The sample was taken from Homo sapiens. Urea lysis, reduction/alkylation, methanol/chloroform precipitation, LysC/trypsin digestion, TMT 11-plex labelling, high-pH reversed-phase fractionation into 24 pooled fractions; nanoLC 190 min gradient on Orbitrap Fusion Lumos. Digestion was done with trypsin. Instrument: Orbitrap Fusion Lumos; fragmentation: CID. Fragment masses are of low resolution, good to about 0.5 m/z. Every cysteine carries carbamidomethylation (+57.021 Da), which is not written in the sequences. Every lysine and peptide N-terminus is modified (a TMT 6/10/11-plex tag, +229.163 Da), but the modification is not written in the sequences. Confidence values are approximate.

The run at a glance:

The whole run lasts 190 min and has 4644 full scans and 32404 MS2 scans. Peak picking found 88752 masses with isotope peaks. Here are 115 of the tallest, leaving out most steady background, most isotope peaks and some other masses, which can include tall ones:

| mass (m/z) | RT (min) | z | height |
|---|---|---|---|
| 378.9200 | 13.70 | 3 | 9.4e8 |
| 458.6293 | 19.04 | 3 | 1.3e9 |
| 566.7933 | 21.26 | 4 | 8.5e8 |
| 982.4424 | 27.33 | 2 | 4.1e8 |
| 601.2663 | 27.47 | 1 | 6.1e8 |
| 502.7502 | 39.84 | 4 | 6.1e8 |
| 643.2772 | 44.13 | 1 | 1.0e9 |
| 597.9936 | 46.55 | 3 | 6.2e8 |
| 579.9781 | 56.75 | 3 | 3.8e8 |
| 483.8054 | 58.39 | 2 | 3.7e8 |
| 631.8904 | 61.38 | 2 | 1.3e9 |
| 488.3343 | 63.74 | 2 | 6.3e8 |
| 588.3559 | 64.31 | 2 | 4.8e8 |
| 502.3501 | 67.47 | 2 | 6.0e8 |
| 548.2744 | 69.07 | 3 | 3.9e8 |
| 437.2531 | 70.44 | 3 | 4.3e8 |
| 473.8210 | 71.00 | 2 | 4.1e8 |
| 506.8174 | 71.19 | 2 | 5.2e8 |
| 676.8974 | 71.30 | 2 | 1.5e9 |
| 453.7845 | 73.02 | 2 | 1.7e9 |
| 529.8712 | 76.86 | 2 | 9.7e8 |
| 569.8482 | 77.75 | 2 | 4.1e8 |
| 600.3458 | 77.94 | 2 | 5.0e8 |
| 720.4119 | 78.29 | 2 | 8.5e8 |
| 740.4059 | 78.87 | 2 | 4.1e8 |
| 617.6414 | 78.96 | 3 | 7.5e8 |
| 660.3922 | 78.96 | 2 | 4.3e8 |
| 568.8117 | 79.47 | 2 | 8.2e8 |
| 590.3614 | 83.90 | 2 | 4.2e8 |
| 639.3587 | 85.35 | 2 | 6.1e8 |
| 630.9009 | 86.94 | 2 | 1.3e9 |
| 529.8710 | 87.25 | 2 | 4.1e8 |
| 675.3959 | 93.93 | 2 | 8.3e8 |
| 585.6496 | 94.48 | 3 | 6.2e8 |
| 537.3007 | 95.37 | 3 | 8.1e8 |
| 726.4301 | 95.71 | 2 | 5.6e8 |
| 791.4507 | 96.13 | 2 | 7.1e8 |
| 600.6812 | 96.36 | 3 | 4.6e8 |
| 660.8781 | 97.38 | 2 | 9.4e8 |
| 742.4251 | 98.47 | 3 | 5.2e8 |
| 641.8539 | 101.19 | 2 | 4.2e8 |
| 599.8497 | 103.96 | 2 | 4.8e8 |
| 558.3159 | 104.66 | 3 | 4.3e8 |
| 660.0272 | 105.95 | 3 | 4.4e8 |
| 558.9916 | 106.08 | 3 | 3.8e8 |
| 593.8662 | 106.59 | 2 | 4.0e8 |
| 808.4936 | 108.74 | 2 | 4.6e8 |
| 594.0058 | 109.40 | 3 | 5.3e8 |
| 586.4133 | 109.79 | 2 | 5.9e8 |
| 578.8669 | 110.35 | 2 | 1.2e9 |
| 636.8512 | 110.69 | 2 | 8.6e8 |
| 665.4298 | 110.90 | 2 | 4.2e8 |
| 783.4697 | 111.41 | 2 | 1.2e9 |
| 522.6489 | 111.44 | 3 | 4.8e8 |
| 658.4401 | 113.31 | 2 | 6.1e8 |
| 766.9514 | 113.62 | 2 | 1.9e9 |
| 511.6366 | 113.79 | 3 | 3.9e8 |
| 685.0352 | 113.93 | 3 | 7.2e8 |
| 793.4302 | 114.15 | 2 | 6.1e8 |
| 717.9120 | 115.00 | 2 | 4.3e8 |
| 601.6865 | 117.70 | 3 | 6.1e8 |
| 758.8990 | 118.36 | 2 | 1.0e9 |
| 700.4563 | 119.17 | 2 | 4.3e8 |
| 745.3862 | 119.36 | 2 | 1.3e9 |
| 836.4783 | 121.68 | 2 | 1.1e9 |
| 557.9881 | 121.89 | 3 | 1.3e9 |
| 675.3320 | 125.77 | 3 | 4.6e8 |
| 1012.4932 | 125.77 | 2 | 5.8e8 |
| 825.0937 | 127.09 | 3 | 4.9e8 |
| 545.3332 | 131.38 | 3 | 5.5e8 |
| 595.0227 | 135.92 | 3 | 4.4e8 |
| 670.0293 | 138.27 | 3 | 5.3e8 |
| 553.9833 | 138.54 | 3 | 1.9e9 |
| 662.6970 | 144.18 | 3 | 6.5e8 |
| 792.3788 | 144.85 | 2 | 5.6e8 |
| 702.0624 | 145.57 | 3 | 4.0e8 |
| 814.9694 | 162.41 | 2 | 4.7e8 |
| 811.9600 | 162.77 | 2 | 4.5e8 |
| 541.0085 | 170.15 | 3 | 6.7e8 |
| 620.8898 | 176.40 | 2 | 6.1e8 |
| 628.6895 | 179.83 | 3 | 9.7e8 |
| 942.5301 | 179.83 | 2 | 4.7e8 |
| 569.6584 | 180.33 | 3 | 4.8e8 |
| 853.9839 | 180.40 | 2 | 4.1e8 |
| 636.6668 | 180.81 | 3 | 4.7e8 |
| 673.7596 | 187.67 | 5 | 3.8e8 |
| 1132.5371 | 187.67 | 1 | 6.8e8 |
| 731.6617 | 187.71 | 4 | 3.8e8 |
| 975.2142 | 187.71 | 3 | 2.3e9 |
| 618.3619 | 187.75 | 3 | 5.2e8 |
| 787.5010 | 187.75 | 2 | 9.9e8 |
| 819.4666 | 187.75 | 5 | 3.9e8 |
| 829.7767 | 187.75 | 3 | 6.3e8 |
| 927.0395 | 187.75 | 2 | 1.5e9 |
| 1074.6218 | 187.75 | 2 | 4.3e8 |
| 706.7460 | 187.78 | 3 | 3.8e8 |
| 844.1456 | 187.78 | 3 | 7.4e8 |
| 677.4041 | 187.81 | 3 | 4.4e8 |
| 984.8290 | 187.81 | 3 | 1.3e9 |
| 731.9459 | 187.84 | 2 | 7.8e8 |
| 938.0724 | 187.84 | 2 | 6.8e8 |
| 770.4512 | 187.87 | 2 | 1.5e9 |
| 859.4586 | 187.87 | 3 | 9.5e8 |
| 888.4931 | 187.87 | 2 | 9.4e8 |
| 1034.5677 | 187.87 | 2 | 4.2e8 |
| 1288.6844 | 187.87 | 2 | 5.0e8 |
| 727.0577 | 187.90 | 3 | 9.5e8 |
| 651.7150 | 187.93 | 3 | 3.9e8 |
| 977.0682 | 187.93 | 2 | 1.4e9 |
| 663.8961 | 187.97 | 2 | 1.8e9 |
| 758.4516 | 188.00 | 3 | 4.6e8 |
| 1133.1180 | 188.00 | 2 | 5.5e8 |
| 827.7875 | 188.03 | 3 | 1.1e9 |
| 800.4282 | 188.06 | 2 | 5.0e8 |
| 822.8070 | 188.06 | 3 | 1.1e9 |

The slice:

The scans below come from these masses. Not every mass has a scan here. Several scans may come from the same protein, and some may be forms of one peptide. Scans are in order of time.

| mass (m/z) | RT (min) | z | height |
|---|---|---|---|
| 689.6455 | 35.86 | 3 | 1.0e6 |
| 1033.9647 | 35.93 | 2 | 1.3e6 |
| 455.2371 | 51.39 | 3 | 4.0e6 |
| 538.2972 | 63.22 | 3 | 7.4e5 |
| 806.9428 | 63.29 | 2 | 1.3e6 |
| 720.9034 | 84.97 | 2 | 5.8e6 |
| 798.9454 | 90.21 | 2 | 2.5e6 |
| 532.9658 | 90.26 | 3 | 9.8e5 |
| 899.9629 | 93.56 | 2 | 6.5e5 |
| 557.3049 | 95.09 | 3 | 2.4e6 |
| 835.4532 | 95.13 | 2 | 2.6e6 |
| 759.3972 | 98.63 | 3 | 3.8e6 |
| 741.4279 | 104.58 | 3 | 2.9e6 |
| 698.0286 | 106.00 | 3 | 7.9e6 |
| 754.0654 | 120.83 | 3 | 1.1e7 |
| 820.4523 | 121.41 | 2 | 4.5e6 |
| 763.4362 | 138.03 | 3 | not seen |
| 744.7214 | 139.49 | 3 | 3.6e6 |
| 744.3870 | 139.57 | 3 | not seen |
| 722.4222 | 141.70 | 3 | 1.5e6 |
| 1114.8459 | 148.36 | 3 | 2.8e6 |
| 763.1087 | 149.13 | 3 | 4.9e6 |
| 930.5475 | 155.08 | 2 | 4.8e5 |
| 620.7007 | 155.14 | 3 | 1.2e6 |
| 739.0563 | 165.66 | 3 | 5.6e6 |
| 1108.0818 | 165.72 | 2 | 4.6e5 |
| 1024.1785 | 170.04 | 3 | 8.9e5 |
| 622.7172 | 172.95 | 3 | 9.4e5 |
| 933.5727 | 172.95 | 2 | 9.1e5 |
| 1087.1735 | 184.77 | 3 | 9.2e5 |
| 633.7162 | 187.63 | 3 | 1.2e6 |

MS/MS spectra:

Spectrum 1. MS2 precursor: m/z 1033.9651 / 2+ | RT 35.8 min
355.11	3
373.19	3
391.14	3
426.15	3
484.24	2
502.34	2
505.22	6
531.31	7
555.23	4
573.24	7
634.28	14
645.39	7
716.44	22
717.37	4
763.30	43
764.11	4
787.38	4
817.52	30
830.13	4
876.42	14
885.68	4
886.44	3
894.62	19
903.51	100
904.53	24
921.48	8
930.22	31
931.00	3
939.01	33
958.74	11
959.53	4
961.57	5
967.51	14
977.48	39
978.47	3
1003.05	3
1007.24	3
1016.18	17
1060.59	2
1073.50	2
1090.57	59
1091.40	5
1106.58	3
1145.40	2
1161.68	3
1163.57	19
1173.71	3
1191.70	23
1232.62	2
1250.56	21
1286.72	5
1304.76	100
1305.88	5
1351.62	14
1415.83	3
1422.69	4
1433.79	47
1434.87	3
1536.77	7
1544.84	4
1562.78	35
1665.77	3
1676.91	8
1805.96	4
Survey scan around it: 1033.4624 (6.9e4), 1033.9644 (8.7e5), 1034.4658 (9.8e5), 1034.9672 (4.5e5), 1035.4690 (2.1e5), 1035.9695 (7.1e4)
Leading candidate: TAENATSGETLEENEAGD
Conf.: firm
Ion assignments: y4 391.14; y5 505.22; y6 634.28; y7 763.30; y8 876.42; y9 977.48; y10 1106.58; y11 1163.57; y12 1250.56; y13 1351.62; y14 1422.69; y15 1536.77; y16 1665.77; b3 531.31; b4 645.39; b5 716.44; b6 817.52; b7 904.53; b8 961.57; b9 1090.57; b10 1191.70; b11 1304.76; b12 1433.79; b13 1562.78; b14 1676.91; b15 1805.96; y4-H2O 373.19; y12-H2O 1232.62; b9-NH3 1073.50; b10-H2O 1173.71; b11-H2O 1286.72; b12-H2O 1415.83; b13-H2O 1544.84; b5 13C 717.37; y7 13C 764.11; y9 13C 978.47; b9 13C 1091.40; b11 13C 1305.88; b12 13C 1434.87

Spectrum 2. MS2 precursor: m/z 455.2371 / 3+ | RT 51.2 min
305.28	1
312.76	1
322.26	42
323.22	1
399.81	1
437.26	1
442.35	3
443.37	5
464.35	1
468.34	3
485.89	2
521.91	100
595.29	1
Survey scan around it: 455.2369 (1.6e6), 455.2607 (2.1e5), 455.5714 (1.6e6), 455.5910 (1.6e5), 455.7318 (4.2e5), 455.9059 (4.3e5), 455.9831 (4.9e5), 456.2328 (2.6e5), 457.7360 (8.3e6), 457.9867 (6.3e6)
Leading candidate: RPWEEDFR
Conf.: firm
Ion assignments: y2 322.26; b6++ 521.91

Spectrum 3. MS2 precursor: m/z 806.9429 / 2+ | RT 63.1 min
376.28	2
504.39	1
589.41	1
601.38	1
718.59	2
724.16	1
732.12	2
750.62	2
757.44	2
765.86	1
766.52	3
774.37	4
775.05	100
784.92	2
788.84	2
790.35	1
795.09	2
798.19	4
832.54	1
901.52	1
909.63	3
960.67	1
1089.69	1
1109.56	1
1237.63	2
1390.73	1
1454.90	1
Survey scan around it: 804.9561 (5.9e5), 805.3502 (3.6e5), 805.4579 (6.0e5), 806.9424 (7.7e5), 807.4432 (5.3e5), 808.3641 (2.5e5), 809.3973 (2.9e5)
Leading candidate: FM(ox)EQNTLQK
Conf.: good
Ion assignments: y1 376.28; y2 504.39; b7 1109.56; b8 1237.63; p-H2O++ 798.19

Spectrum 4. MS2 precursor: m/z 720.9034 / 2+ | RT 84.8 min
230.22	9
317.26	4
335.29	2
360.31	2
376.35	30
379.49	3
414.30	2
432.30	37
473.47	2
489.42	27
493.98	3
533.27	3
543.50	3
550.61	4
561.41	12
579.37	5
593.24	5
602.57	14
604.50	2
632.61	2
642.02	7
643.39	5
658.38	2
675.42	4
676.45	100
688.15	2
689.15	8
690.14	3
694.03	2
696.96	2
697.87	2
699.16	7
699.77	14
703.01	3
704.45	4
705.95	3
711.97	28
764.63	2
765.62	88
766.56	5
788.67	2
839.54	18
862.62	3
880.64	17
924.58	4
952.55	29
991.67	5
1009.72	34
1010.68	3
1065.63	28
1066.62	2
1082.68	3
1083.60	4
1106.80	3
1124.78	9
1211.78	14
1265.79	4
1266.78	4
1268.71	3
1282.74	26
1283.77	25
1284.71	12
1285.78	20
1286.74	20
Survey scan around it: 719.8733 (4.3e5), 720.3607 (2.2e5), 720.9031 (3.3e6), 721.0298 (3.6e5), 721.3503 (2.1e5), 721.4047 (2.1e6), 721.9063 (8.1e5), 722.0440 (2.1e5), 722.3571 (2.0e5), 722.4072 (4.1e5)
Leading candidate: SDQ(deam)DYILK
Conf.: firm
Ion assignments: y1 376.35; y2 489.42; y3 602.57; y4 765.62; y5 880.64; y6 1009.72; y7 1124.78; b1 317.26; b2 432.30; b3 561.41; b4 676.45; b5 839.54; b6 952.55; b7 1065.63; y5-H2O 862.62; y6-H2O 991.67; y7-H2O 1106.80; b2-H2O 414.30; b3-H2O 543.50; b4-H2O 658.38; a6 924.58; p-H2O++ 711.97; y4 13C 766.56; y6 13C 1010.68; b7 13C 1066.62

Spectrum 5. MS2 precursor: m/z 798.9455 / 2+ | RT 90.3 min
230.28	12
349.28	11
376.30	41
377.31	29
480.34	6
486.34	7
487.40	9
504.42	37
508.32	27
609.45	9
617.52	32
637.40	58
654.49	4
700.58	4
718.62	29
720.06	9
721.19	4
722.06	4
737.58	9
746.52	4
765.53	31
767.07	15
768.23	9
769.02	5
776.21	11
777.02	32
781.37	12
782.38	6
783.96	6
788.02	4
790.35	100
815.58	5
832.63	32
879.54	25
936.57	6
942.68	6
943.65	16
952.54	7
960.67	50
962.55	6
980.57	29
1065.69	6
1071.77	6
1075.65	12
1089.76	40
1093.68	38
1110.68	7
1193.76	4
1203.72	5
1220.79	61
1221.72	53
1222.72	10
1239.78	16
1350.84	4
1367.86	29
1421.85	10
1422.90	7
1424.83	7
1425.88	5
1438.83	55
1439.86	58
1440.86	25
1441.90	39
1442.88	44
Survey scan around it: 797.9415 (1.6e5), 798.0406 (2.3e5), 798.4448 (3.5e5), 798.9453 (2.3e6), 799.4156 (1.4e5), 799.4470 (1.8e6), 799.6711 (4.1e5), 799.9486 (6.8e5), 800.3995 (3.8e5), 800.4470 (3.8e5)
Relative to scan 3, this peptide measures about 15.99 Da lighter. Recurring here: that scan's y1 and y2. Moved by the same mass: that scan's b7 to 1093.68.
Leading candidate: FMEQNTLQK
Conf.: firm
Ion assignments: y1 376.30; y2 504.42; y3 617.52; y4 718.62; y5 832.63; y6 960.67; y7 1089.76; y8 1220.79; b1 377.31; b2 508.32; b3 637.40; b4 765.53; b5 879.54; b6 980.57; b7 1093.68; y2-H2O 486.34; y2-NH3 487.40; y4-H2O 700.58; y5-NH3 815.58; y6-H2O 942.68; y6-NH3 943.65; y7-H2O 1071.77; b6-H2O 962.55; b7-H2O 1075.65; a1 349.28; a2 480.34; a3 609.45; a4 737.58; a6 952.54; a7 1065.69; a8 1193.76; p-H2O++ 790.35

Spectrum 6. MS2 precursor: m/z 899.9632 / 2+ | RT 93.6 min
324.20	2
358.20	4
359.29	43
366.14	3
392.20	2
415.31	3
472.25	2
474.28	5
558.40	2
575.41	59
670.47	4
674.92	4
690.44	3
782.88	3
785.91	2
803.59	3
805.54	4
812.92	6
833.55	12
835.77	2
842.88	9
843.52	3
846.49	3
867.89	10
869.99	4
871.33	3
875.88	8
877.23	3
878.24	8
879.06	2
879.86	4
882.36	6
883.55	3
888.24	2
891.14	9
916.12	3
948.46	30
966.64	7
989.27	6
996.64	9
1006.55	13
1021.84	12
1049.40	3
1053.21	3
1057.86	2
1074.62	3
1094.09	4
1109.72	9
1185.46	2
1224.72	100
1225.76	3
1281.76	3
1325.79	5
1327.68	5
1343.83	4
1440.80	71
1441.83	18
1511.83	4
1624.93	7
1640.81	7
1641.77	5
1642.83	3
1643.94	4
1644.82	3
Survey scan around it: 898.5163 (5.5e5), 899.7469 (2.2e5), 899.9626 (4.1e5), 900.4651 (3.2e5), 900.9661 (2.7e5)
Leading candidate: QGGPTYYIDTN(deam)ALR
Conf.: firm
Ion assignments: y3 359.29; y4 474.28; y5 575.41; y6 690.44; y7 803.59; y8 966.64; y11 1327.68; y13 1441.83; b1 358.20; b2 415.31; b3 472.25; b5 670.47; b6 833.55; b7 996.64; b8 1109.72; b9 1224.72; b10 1325.79; b11 1440.80; b12 1511.83; b13 1624.93; y5-NH3 558.40; a6 805.54; p-H2O++ 891.14; b9 13C 1225.76

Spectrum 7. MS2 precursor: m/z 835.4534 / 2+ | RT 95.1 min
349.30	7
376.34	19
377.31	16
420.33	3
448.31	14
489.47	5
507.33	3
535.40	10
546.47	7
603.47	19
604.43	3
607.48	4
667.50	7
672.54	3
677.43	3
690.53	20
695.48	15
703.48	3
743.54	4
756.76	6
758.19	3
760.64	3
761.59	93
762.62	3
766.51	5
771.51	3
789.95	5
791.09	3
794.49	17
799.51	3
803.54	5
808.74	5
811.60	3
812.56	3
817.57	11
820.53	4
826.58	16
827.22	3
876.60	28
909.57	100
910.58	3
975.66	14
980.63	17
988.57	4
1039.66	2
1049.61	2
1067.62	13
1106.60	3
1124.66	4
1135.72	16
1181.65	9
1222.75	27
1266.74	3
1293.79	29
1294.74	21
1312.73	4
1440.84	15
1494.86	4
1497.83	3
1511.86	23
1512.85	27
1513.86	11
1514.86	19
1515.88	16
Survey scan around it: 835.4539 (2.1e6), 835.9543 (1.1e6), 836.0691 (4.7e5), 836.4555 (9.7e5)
Leading candidate: FASCVDASGGLK
Conf.: firm
Ion assignments: y1 376.34; y2 489.47; y3 546.47; y4 603.47; y5 690.53; y6 761.59; y7 876.60; y8 975.66; y9 1135.72; y10 1222.75; y11 1293.79; b1 377.31; b2 448.31; b3 535.40; b4 695.48; b5 794.49; b6 909.57; b7 980.63; b8 1067.62; b9 1124.66; b10 1181.65; b11 1294.74; y5-H2O 672.54; y6-H2O 743.54; b4-H2O 677.43; b8-H2O 1049.61; b9-H2O 1106.60; a1 349.30; a2 420.33; a3 507.33; a4 667.50; a5 766.51; a8 1039.66; a11 1266.74; p-H2O++ 826.58; y4 13C 604.43; y6 13C 762.62; b6 13C 910.58

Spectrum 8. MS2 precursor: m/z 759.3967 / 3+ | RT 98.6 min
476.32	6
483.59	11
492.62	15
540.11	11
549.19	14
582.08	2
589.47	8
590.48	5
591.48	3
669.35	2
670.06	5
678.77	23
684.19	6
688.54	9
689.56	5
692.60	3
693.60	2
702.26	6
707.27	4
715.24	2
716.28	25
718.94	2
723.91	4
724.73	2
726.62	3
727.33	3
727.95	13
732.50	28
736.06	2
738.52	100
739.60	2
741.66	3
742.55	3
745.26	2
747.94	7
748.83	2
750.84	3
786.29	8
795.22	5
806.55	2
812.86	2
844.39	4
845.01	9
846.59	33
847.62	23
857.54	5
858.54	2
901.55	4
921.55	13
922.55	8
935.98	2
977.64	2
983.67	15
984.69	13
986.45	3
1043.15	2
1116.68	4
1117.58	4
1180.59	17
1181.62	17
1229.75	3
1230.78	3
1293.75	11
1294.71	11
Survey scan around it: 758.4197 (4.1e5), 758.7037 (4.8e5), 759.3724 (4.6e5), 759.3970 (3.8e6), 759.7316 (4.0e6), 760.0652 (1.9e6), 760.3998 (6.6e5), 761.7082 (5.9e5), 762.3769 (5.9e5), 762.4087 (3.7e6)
Leading candidate: TM(ox)LTNDGSDIHSAVLSTIR
Conf.: firm
Ion assignments: y4 476.32; y5 589.47; y6 688.54; y8 846.59; y9 983.67; y9++ 492.62; y10++ 549.19; y13++ 678.77; y14++ 736.06; b4 692.60; b5 806.55; b6 921.55; b9 1180.59; b10 1293.75; b11++ 716.28; y9-H2O++ 483.59; y10-H2O++ 540.11; y6 13C 689.56; y8 13C 847.62; b6 13C 922.55; b10 13C 1294.71

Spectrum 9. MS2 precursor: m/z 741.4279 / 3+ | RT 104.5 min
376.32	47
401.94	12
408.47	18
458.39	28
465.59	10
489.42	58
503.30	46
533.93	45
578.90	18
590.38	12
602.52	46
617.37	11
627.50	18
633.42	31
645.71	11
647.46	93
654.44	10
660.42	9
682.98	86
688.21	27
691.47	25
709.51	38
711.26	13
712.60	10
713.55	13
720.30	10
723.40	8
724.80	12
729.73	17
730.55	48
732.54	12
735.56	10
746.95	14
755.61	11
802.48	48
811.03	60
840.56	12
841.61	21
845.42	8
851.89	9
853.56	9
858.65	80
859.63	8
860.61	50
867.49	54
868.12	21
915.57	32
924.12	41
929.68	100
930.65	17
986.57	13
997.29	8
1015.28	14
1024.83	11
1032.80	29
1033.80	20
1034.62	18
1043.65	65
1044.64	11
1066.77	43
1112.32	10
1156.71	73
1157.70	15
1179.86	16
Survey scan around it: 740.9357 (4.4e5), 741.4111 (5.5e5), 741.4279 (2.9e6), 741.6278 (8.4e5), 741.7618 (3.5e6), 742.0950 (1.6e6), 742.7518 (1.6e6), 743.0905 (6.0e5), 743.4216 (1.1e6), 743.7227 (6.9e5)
Leading candidate: ASDGGANIQLHAQQLLK
Conf.: firm
Ion assignments: y1 376.32; y2 489.42; y3 602.52; y4 730.55; y5 858.65; y6 929.68; y6++ 465.59; y7 1066.77; y7++ 533.93; y8 1179.86; y8++ 590.38; y9++ 654.44; y10++ 711.26; y14++ 860.61; b3 503.30; b5 617.37; b7 802.48; b8 915.57; b8++ 458.39; b9 1043.65; b10 1156.71; b10++ 578.90; b11++ 647.46; b12++ 682.98; b13++ 746.95; b14++ 811.03; b15++ 867.49; b16++ 924.12; y4-H2O 712.60; y4-NH3 713.55; y5-NH3 841.61; a6 660.42; p-H2O+++ 735.56; y5 13C 859.63; y6 13C 930.65; b9 13C 1044.64; b10 13C 1157.70

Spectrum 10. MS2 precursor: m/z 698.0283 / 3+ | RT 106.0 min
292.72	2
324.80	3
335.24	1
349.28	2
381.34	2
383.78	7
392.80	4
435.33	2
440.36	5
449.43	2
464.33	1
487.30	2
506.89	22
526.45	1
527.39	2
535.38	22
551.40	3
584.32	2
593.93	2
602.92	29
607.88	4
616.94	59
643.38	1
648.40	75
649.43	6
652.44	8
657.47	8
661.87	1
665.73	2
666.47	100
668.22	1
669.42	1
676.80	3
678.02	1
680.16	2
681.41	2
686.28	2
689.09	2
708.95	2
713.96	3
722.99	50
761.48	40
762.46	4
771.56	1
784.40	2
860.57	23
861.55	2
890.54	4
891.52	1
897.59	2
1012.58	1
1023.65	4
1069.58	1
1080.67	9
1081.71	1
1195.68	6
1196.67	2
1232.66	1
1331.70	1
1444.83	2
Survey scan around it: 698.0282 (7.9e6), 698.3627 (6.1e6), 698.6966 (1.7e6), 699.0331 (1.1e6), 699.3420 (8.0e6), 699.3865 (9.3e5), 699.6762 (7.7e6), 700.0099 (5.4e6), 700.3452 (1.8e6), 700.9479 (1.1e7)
Leading candidate: CHGLSIDGYVLPSSTTR
Conf.: firm
Ion assignments: y5 551.40; y6 648.40; y6++ 324.80; y7 761.48; y7++ 381.34; y8 860.57; y9 1023.65; y10 1080.67; y11 1195.68; b4++ 349.28; b5++ 392.80; b6++ 449.43; b7++ 506.89; b8 1069.58; b8++ 535.38; b9 1232.66; b9++ 616.94; b10 1331.70; b10++ 666.47; b11 1444.83; b11++ 722.99; b9-H2O++ 607.88; b10-H2O++ 657.47; b11-H2O++ 713.96; y6 13C 649.43; y8 13C 861.55; y10 13C 1081.71; y11 13C 1196.67

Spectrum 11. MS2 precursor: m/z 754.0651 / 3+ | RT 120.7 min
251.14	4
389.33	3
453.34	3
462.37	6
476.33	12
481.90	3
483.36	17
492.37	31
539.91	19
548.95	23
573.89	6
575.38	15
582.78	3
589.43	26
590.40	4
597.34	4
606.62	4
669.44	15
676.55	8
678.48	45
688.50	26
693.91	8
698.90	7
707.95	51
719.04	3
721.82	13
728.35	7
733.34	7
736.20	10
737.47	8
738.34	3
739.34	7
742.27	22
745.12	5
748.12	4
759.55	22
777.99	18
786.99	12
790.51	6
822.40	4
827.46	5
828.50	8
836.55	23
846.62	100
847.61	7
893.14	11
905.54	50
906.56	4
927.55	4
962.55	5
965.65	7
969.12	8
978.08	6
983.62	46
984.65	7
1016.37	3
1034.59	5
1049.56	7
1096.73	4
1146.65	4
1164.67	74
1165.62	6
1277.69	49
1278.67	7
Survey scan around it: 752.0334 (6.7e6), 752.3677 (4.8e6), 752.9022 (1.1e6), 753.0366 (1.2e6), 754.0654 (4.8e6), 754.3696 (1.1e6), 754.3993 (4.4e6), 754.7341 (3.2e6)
Relative to scan 8, this peptide measures about 15.99 Da lighter. Shared peaks include that scan's y5, y6, y8, y9, y9++, y10++, y13++ and y14++. Moved by the same mass: scan 8's b4 to 676.55, b5 to 790.51, b6 to 905.54, b9 to 1164.67, b10 to 1277.69.
Leading candidate: TMLTNDGSDIHSAVLSTIR
Conf.: firm
Ion assignments: y3 389.33; y4 476.33; y5 589.43; y6 688.50; y7 759.55; y8 846.62; y9 983.62; y9++ 492.37; y10 1096.73; y10++ 548.95; y11++ 606.62; y13++ 678.48; y14++ 736.20; b2 462.37; b3 575.38; b4 676.55; b5 790.51; b6 905.54; b7 962.55; b8 1049.56; b9 1164.67; b9++ 582.78; b10 1277.69; b11++ 707.95; b13++ 786.99; b14++ 836.55; b15++ 893.14; y9-H2O++ 483.36; y10-H2O++ 539.91; y13-H2O++ 669.44; b9-H2O 1146.65; b9-H2O++ 573.89; b11-H2O++ 698.90; b13-H2O++ 777.99; b14-H2O++ 827.46; b16-H2O++ 927.55; b17-H2O++ 978.08; b18-H2O++ 1034.59; y5 13C 590.40; y8 13C 847.61; b6 13C 906.56; y9 13C 984.65; b9 13C 1165.62; b10 13C 1278.67

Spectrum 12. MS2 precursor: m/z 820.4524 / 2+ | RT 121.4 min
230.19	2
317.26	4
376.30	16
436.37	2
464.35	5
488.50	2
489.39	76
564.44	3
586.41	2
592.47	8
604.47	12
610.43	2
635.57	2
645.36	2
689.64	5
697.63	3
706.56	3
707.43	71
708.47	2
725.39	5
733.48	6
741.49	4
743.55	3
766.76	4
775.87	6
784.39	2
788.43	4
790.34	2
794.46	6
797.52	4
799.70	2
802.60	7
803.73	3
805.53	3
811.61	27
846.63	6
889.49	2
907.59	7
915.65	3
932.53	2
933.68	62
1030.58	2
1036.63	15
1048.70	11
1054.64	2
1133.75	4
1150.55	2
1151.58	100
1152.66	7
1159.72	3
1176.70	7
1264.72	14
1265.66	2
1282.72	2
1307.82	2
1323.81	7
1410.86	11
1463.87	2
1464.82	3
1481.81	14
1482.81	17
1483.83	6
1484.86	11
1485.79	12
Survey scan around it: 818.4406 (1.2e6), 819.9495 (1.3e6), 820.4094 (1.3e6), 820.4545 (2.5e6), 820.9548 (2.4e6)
Leading candidate: SFQDSLEDIK
Conf.: firm
Ion assignments: y1 376.30; y2 489.39; y3 604.47; y4 733.48; y5 846.63; y6 933.68; y7 1048.70; y8 1176.70; y9 1323.81; b1 317.26; b2 464.35; b3 592.47; b4 707.43; b5 794.46; b6 907.59; b7 1036.63; b8 1151.58; b9 1264.72; y3-H2O 586.41; y6-H2O 915.65; y7-H2O 1030.58; y8-NH3 1159.72; b6-H2O 889.49; b8-H2O 1133.75; a2 436.37; a3 564.44; p-H2O++ 811.61; b4 13C 708.47; b8 13C 1152.66; b9 13C 1265.66

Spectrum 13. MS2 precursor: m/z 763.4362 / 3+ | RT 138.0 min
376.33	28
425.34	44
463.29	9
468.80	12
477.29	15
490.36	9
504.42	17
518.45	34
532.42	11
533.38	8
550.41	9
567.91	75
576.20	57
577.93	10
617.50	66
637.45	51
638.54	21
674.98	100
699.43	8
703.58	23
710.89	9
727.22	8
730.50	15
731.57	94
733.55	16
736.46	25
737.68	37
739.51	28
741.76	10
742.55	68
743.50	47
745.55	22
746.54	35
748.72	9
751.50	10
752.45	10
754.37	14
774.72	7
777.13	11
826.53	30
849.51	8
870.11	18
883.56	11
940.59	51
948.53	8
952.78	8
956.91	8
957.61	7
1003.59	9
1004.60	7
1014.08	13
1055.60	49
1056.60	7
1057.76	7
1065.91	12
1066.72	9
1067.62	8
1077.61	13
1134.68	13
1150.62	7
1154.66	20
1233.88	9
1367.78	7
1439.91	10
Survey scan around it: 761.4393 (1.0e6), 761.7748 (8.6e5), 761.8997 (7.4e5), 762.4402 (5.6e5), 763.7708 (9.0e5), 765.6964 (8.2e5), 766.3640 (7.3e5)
Leading candidate: KFDSVVVN(deam)GFVCTK
Conf.: firm
Ion assignments: y1 376.33; y2 477.29; y3 637.45; y4 736.46; y5 883.56; y6 940.59; y7 1055.60; y8 1154.66; y8++ 577.93; y11 1439.91; b3 849.51; b3++ 425.34; b4++ 468.80; b5++ 518.45; b6 1134.68; b6++ 567.91; b7 1233.88; b7++ 617.50; b8++ 674.98; b9++ 703.58; b10++ 777.13; b11++ 826.53; y3 13C 638.54; y7 13C 1056.60

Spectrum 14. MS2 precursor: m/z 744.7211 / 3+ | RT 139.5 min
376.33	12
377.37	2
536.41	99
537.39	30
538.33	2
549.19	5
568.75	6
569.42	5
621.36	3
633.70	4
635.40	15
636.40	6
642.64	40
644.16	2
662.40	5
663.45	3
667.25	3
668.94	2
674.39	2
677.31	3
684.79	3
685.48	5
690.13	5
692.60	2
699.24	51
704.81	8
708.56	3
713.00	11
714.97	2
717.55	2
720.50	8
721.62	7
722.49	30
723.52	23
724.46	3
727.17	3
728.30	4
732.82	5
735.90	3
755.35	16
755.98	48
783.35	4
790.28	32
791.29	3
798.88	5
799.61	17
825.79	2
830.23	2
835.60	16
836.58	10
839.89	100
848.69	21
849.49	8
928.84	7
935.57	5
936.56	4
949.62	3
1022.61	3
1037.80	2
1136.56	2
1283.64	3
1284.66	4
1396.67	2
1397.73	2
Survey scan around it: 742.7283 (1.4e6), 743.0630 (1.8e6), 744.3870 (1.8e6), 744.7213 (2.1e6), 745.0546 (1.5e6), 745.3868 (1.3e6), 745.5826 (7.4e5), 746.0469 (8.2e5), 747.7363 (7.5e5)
Leading candidate: FDEVQSSGGM(ox)ILSVCK via the M+1 peak
Conf.: firm
Ion assignments: y1 376.33; y2 536.41; y3 635.40; y4 722.49; y5 835.60; b3 621.36; b4 720.50; b6 935.57; b7 1022.61; b9 1136.56; b10 1283.64; b10++ 642.64; b11 1396.67; b11++ 699.24; b12++ 755.35; b14++ 848.69; b13-H2O++ 790.28; b14-H2O++ 839.89; y2 13C 537.39; y3 13C 636.40; y5 13C 836.58

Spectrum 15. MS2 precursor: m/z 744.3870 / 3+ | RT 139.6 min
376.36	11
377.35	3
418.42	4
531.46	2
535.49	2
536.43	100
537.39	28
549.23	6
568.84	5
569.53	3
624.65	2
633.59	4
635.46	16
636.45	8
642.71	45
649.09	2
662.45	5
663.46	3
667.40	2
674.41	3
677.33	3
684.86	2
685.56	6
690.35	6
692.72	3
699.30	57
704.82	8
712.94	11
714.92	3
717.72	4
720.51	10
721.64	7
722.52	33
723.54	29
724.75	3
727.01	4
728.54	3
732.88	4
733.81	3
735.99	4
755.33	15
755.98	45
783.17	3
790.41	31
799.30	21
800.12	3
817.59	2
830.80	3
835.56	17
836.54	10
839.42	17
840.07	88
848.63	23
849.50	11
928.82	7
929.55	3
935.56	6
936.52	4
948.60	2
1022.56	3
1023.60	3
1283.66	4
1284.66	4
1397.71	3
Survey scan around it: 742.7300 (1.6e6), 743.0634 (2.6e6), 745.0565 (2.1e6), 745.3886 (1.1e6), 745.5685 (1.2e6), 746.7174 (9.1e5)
Leading candidate: FDEVQSSGGM(ox)ILSVCK
Conf.: firm
Ion assignments: y1 376.36; y2 536.43; y3 635.46; y4 722.52; y5 835.56; y5++ 418.42; y6 948.60; b4 720.51; b6 935.56; b7 1022.56; b9++ 568.84; b10 1283.66; b10++ 642.71; b11++ 699.30; b12++ 755.33; b13++ 799.30; y5-H2O 817.59; b8-H2O++ 531.46; b14-H2O++ 839.42; b5 or b14++ 848.63; y2 13C 537.39; y3 13C 636.45; y5 13C 836.54; b6 13C 936.52

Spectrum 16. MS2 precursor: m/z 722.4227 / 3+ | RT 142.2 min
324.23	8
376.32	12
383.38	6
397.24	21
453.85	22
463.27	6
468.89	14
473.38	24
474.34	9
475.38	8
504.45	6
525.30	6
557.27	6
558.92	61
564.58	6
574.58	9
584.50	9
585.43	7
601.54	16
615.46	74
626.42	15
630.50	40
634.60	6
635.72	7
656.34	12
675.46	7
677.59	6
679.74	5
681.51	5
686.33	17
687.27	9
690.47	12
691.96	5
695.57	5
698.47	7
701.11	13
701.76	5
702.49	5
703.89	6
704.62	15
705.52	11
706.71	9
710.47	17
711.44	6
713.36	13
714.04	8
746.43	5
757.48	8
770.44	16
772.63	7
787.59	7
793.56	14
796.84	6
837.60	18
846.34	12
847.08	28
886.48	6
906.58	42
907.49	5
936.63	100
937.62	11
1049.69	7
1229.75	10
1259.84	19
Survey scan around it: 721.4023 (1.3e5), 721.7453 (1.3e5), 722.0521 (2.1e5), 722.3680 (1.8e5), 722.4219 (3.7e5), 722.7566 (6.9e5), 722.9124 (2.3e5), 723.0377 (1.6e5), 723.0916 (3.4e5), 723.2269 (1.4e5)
Leading candidate: PSNAGHLPLLPNVSYK
Conf.: good
Ion assignments: y1 376.32; y3 626.42; y6 936.63; y6++ 468.89; y7 1049.69; y9 1259.84; y9++ 630.50; b5 656.34; b6 793.56; b6++ 397.24; b7 906.58; b7++ 453.85; b9++ 558.92; b10 1229.75; b10++ 615.46; b13++ 770.44; b7 13C 907.49; y6 13C 937.62

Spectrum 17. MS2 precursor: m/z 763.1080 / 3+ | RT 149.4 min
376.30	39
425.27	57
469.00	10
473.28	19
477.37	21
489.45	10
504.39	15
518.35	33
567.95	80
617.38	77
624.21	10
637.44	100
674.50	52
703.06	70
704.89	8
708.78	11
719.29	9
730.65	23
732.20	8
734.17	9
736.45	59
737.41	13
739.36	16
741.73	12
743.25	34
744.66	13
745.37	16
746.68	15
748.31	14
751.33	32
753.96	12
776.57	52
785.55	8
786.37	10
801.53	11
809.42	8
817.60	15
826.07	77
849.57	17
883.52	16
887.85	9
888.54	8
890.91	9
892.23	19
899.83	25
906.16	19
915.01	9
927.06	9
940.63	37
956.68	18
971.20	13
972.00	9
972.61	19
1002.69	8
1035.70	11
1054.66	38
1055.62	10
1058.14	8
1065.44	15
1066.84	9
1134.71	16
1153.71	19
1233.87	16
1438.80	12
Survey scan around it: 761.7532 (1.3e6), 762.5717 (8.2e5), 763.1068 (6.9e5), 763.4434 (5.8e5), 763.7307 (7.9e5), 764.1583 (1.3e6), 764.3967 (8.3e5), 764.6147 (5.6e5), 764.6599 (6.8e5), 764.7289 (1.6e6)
Compared with scan 13, this peptide measures about 0.98 Da lighter. Recurring here: scan 13's b8++, b11++, y1, y2, y3, y4, y5 and y6.
Leading candidate: KFDSVVVNGFVCTK
Conf.: firm
Ion assignments: y1 376.30; y2 477.37; y3 637.44; y4 736.45; y5 883.52; y6 940.63; y7 1054.66; y8 1153.71; y11 1438.80; b3 849.57; b3++ 425.27; b4++ 469.00; b5 1035.70; b5++ 518.35; b6 1134.71; b6++ 567.95; b7 1233.87; b7++ 617.38; b8++ 674.50; b9++ 703.06; b10++ 776.57; b11++ 826.07; b12++ 906.16; b13++ 956.68; y4 13C 737.41; y7 13C 1055.62

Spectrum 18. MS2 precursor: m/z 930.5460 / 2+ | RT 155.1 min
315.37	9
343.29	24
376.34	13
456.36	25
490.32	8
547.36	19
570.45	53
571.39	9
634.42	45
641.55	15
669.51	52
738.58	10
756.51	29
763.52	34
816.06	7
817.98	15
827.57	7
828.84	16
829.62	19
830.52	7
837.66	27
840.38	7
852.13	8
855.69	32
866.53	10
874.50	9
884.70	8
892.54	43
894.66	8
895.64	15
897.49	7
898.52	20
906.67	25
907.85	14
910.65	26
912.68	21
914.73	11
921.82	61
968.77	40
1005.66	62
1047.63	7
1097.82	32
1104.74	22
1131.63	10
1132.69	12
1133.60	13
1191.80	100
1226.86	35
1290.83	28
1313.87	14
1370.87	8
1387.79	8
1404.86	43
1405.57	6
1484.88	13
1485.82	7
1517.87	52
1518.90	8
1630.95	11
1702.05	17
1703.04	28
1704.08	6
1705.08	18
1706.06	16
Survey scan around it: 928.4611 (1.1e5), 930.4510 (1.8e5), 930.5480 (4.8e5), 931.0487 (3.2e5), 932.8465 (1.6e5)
Leading candidate: ILNVSVIEESGNK
Conf.: firm
Ion assignments: y1 376.34; y2 490.32; y3 547.36; y4 634.42; y5 763.52; y6 892.54; y7 1005.66; y8 1104.74; y9 1191.80; y10 1290.83; y11 1404.86; y12 1517.87; b1 343.29; b2 456.36; b3 570.45; b4 669.51; b5 756.51; b6 855.69; b7 968.77; b8 1097.82; b9 1226.86; b10 1313.87; b11 1370.87; b12 1484.88; y6-H2O 874.50; y11-NH3 1387.79; b5-H2O 738.58; b6-H2O 837.66; a1 315.37; a4 641.55; a6 827.57; p-H2O++ 921.82; b3 13C 571.39; b12 13C 1485.82; y12 13C 1518.90

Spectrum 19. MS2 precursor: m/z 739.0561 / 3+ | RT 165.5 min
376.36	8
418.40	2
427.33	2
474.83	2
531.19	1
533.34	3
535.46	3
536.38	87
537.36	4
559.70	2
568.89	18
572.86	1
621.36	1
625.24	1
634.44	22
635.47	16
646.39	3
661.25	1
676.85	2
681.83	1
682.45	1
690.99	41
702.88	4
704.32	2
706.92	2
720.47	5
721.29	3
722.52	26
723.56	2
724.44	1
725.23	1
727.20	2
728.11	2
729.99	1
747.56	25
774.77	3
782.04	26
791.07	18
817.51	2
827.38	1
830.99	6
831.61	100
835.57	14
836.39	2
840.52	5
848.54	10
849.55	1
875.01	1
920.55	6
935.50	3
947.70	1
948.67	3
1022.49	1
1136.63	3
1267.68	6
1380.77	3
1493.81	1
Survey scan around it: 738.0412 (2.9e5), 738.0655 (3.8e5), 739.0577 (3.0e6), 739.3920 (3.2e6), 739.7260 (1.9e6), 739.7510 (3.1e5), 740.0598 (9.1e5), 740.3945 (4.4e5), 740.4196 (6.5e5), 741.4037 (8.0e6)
Relative to scan 15, this peptide measures about 15.99 Da lighter. The peaks in common include that scan's b6, y1, y2, y3, y4, y5, y5++ and y6. Moved by the same mass, divided by the ion's charge: scan 15's b10 to 1267.68, b10++ to 634.44, b11++ to 690.99, b12++ to 747.56, b13++ to 791.07.
Leading candidate: FDEVQSSGGMILSVCK
Conf.: firm
Ion assignments: y1 376.36; y2 536.38; y3 635.47; y4 722.52; y5 835.57; y5++ 418.40; y6 948.67; b3 621.36; b4 720.47; b5 848.54; b6 935.50; b10 1267.68; b10++ 634.44; b11 1380.77; b11++ 690.99; b12 1493.81; b12++ 747.56; b13++ 791.07; b14++ 840.52; b13-H2O++ 782.04; b14-H2O++ 831.61; y8++ or b9++ 568.89; y2 13C 537.36; y4 13C 723.56; y5 13C 836.39; b5 13C 849.55

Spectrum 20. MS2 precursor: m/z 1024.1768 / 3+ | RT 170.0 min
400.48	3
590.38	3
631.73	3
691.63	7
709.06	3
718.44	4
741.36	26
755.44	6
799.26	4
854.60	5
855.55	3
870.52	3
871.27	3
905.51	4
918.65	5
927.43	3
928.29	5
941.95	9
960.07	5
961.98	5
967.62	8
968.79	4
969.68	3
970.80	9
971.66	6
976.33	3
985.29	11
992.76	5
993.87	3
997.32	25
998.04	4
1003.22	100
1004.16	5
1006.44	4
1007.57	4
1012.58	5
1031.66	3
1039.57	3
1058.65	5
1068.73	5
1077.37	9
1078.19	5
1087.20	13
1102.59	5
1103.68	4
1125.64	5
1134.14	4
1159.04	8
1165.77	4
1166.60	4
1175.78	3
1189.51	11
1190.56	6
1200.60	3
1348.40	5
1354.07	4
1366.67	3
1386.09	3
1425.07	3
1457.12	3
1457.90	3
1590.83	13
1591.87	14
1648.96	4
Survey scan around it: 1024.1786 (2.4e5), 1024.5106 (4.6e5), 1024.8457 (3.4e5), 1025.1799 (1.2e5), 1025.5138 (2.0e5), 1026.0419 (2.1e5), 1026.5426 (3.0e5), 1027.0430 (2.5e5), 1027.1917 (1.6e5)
Leading candidate: AVLIDEVCTMNDGPHSALYTMM(ox)K
Conf.: tentative
Competing matches: AVLIDEVCTMNDGPHSALYTM(ox)MK (tentative)
Ion assignments (top candidate): y4 755.44; y6 1031.66; y7 1102.59; y8 1189.51; y18++ 1165.77; b2 400.48; b6 870.52; b12 1590.83; b15++ 941.95; b16++ 985.29; b18++ 1077.37; b19++ 1159.04; b22++ 1348.40; b5 or y11++ 741.36; y7 13C 1103.68; y8 13C 1190.56; b12 13C 1591.87

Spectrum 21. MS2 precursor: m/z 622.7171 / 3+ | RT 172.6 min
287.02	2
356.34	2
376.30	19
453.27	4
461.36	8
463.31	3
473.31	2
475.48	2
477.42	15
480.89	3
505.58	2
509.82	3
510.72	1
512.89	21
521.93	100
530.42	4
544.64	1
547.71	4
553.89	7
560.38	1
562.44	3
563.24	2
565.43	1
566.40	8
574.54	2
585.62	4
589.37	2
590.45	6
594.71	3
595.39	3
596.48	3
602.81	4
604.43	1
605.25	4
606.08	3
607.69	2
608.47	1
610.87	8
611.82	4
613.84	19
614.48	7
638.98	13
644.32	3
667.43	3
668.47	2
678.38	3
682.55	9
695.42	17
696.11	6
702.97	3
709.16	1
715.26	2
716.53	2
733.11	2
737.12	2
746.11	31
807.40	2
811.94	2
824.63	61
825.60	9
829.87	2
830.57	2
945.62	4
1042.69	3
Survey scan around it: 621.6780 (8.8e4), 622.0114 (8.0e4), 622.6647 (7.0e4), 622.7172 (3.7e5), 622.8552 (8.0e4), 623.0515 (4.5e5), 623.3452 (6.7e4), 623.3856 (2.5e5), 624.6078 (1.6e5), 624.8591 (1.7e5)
Leading candidate: IISAPLPPEELTK
Conf.: firm
Ion assignments: y1 376.30; y2 477.42; y3 590.45; y6 945.62; y6++ 473.31; y7 1042.69; y7++ 521.93; b4 614.48; b6 824.63; b7++ 461.36; b10++ 638.98; b11++ 695.42; b12++ 746.11; y7-H2O++ 512.89; b4-H2O 596.48; b6 13C 825.60

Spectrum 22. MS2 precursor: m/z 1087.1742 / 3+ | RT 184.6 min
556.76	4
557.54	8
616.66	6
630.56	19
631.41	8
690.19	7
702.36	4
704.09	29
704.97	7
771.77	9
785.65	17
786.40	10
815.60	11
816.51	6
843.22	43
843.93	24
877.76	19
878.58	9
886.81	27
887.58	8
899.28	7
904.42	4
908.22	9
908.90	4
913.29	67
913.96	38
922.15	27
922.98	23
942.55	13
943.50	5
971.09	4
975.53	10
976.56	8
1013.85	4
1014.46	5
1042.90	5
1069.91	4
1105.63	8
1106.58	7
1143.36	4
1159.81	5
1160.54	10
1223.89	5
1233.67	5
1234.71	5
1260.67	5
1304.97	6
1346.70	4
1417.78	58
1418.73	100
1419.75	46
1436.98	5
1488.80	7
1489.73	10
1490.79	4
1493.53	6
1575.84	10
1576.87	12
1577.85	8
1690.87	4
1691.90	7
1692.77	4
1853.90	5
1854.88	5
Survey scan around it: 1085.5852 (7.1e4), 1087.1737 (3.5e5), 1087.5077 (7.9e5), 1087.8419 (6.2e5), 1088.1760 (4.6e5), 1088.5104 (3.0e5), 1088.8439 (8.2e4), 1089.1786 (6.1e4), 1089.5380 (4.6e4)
Leading candidate: DQATGICHFFYDSAPSGAYGTMTYLTR
Conf.: firm
Ion assignments: y8 942.55; y9 1105.63; y11 1233.67; y13 1417.78; y14 1488.80; y15 1575.84; y16 1690.87; y17 1853.90; y20++ 1143.36; b5 702.36; b6 815.60; b7 975.53; b8++ 556.76; b9++ 630.56; b10++ 704.09; b11++ 785.65; b12++ 843.22; b13++ 886.81; b14++ 922.15; b13-H2O++ 877.76; b14-H2O++ 913.29; b6 13C 816.51; y8 13C 943.50; b7 13C 976.56; y11 13C 1234.71; y15 13C 1576.87; y17 13C 1854.88

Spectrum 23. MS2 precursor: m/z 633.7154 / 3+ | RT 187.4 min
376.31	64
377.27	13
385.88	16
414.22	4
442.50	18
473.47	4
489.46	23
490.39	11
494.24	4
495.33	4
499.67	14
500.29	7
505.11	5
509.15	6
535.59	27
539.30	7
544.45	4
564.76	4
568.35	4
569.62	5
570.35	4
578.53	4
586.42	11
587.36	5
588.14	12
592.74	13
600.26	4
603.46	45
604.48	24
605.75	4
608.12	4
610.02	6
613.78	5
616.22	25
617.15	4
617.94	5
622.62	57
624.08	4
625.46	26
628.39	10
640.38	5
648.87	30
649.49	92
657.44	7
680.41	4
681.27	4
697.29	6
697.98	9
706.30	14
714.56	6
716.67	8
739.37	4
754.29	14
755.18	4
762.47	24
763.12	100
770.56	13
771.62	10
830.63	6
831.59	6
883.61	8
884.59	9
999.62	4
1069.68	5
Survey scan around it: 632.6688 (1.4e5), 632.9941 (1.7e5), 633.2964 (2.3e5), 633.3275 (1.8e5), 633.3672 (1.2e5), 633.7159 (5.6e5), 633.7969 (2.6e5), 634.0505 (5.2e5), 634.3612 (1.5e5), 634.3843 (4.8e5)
Leading candidate: AENLLLDANLNIK
Conf.: firm
Ion assignments: y1 376.31; y2 489.46; y3 603.46; y4 716.67; y5 830.63; b3 544.45; b4 657.44; b5 770.56; b6 883.61; b6++ 442.50; b8 1069.68; b8++ 535.59; b9++ 592.74; b10++ 648.87; b11++ 706.30; b12++ 762.47; y3-NH3 586.42; y6-NH3 884.59; y1 13C 377.27; y3-NH3 13C 587.36

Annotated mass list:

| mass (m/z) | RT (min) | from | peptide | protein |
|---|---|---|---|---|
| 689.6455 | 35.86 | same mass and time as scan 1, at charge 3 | TAENATSGETLEENEAGD | PA2G4 |
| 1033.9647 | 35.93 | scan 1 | TAENATSGETLEENEAGD | PA2G4 |
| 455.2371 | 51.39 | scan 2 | RPWEEDFR | RBM12B |
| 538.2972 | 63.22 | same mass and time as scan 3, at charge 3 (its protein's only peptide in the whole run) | FM(ox)EQNTLQK | ZNF581 (rests on one peptide) |
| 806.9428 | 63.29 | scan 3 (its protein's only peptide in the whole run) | FM(ox)EQNTLQK | ZNF581 (rests on one peptide) |
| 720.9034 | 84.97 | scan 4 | SDQ(deam)DYILK | PA2G4 |
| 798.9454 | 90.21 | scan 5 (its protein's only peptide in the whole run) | FMEQNTLQK | ZNF581 (rests on one peptide) |
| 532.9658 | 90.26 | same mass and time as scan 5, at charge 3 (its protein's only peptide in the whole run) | FMEQNTLQK | ZNF581 (rests on one peptide) |
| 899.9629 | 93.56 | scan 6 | QGGPTYYIDTN(deam)ALR | ACTL6A |
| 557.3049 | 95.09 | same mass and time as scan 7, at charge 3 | FASCVDASGGLK | RBM12B |
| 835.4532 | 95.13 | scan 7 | FASCVDASGGLK | RBM12B |
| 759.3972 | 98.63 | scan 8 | TM(ox)LTNDGSDIHSAVLSTIR | PHKA2 |
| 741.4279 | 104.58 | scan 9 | ASDGGANIQLHAQQLLK | SIK3 |
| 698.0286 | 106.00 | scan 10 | CHGLSIDGYVLPSSTTR | PHKA2 |
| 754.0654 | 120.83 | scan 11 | TMLTNDGSDIHSAVLSTIR | PHKA2 |
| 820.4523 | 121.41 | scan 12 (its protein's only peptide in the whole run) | SFQDSLEDIK | SGO1 (rests on one peptide) |
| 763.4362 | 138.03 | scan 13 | KFDSVVVN(deam)GFVCTK | PIKFYVE |
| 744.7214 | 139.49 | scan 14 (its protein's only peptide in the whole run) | FDEVQSSGGM(ox)ILSVCK via the M+1 peak | CLASP2 (rests on one peptide) |
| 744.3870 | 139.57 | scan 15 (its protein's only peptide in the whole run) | FDEVQSSGGM(ox)ILSVCK | CLASP2 (rests on one peptide) |
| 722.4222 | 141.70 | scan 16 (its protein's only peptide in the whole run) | PSNAGHLPLLPNVSYK | LPIN1 (rests on one peptide) |
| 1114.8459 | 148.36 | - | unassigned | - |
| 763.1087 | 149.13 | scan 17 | KFDSVVVNGFVCTK | PIKFYVE |
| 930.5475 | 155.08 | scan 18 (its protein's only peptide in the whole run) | ILNVSVIEESGNK | ITPRID2 (rests on one peptide) |
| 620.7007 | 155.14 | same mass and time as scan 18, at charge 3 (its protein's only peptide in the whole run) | ILNVSVIEESGNK | ITPRID2 (rests on one peptide) |
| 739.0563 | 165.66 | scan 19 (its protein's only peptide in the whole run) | FDEVQSSGGMILSVCK | CLASP2 (rests on one peptide) |
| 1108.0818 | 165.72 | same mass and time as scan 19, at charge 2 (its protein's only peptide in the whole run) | FDEVQSSGGMILSVCK | CLASP2 (rests on one peptide) |
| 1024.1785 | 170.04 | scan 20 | AVLIDEVCTMNDGPHSALYTMM(ox)K (site uncertain) | PUM1 |
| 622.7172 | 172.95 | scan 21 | IISAPLPPEELTK | PHKA2 |
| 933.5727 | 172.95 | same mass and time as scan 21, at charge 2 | IISAPLPPEELTK | PHKA2 |
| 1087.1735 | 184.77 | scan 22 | DQATGICHFFYDSAPSGAYGTMTYLTR | PHKA2 |
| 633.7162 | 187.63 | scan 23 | AENLLLDANLNIK | SIK3 |

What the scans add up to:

- Scans 1 and 4: 2 peptides of Proliferation-associated protein 2G4 (PA2G4, Q9UQ80). These scans cover residues 94-101 and 377-394 of its 394 residues.
- Scans 2 and 7: 2 peptides of RNA-binding protein 12B (RBM12B, Q8IXT5). These scans cover residues 201-212 and 597-604 of its 1001 residues.
- Scans 8, 10, 11, 21 and 22: 4 peptides of Phosphorylase b kinase regulatory subunit alpha, liver isoform (PHKA2, P46019). These scans cover residues 569-587, 863-875, 1095-1111 and 1191-1217 of its 1235 residues.
- Scans 9 and 23: 2 peptides of Serine/threonine-protein kinase SIK3 (SIK3, Q9Y2K2). These scans cover residues 191-203 and 550-566 of its 1321 residues.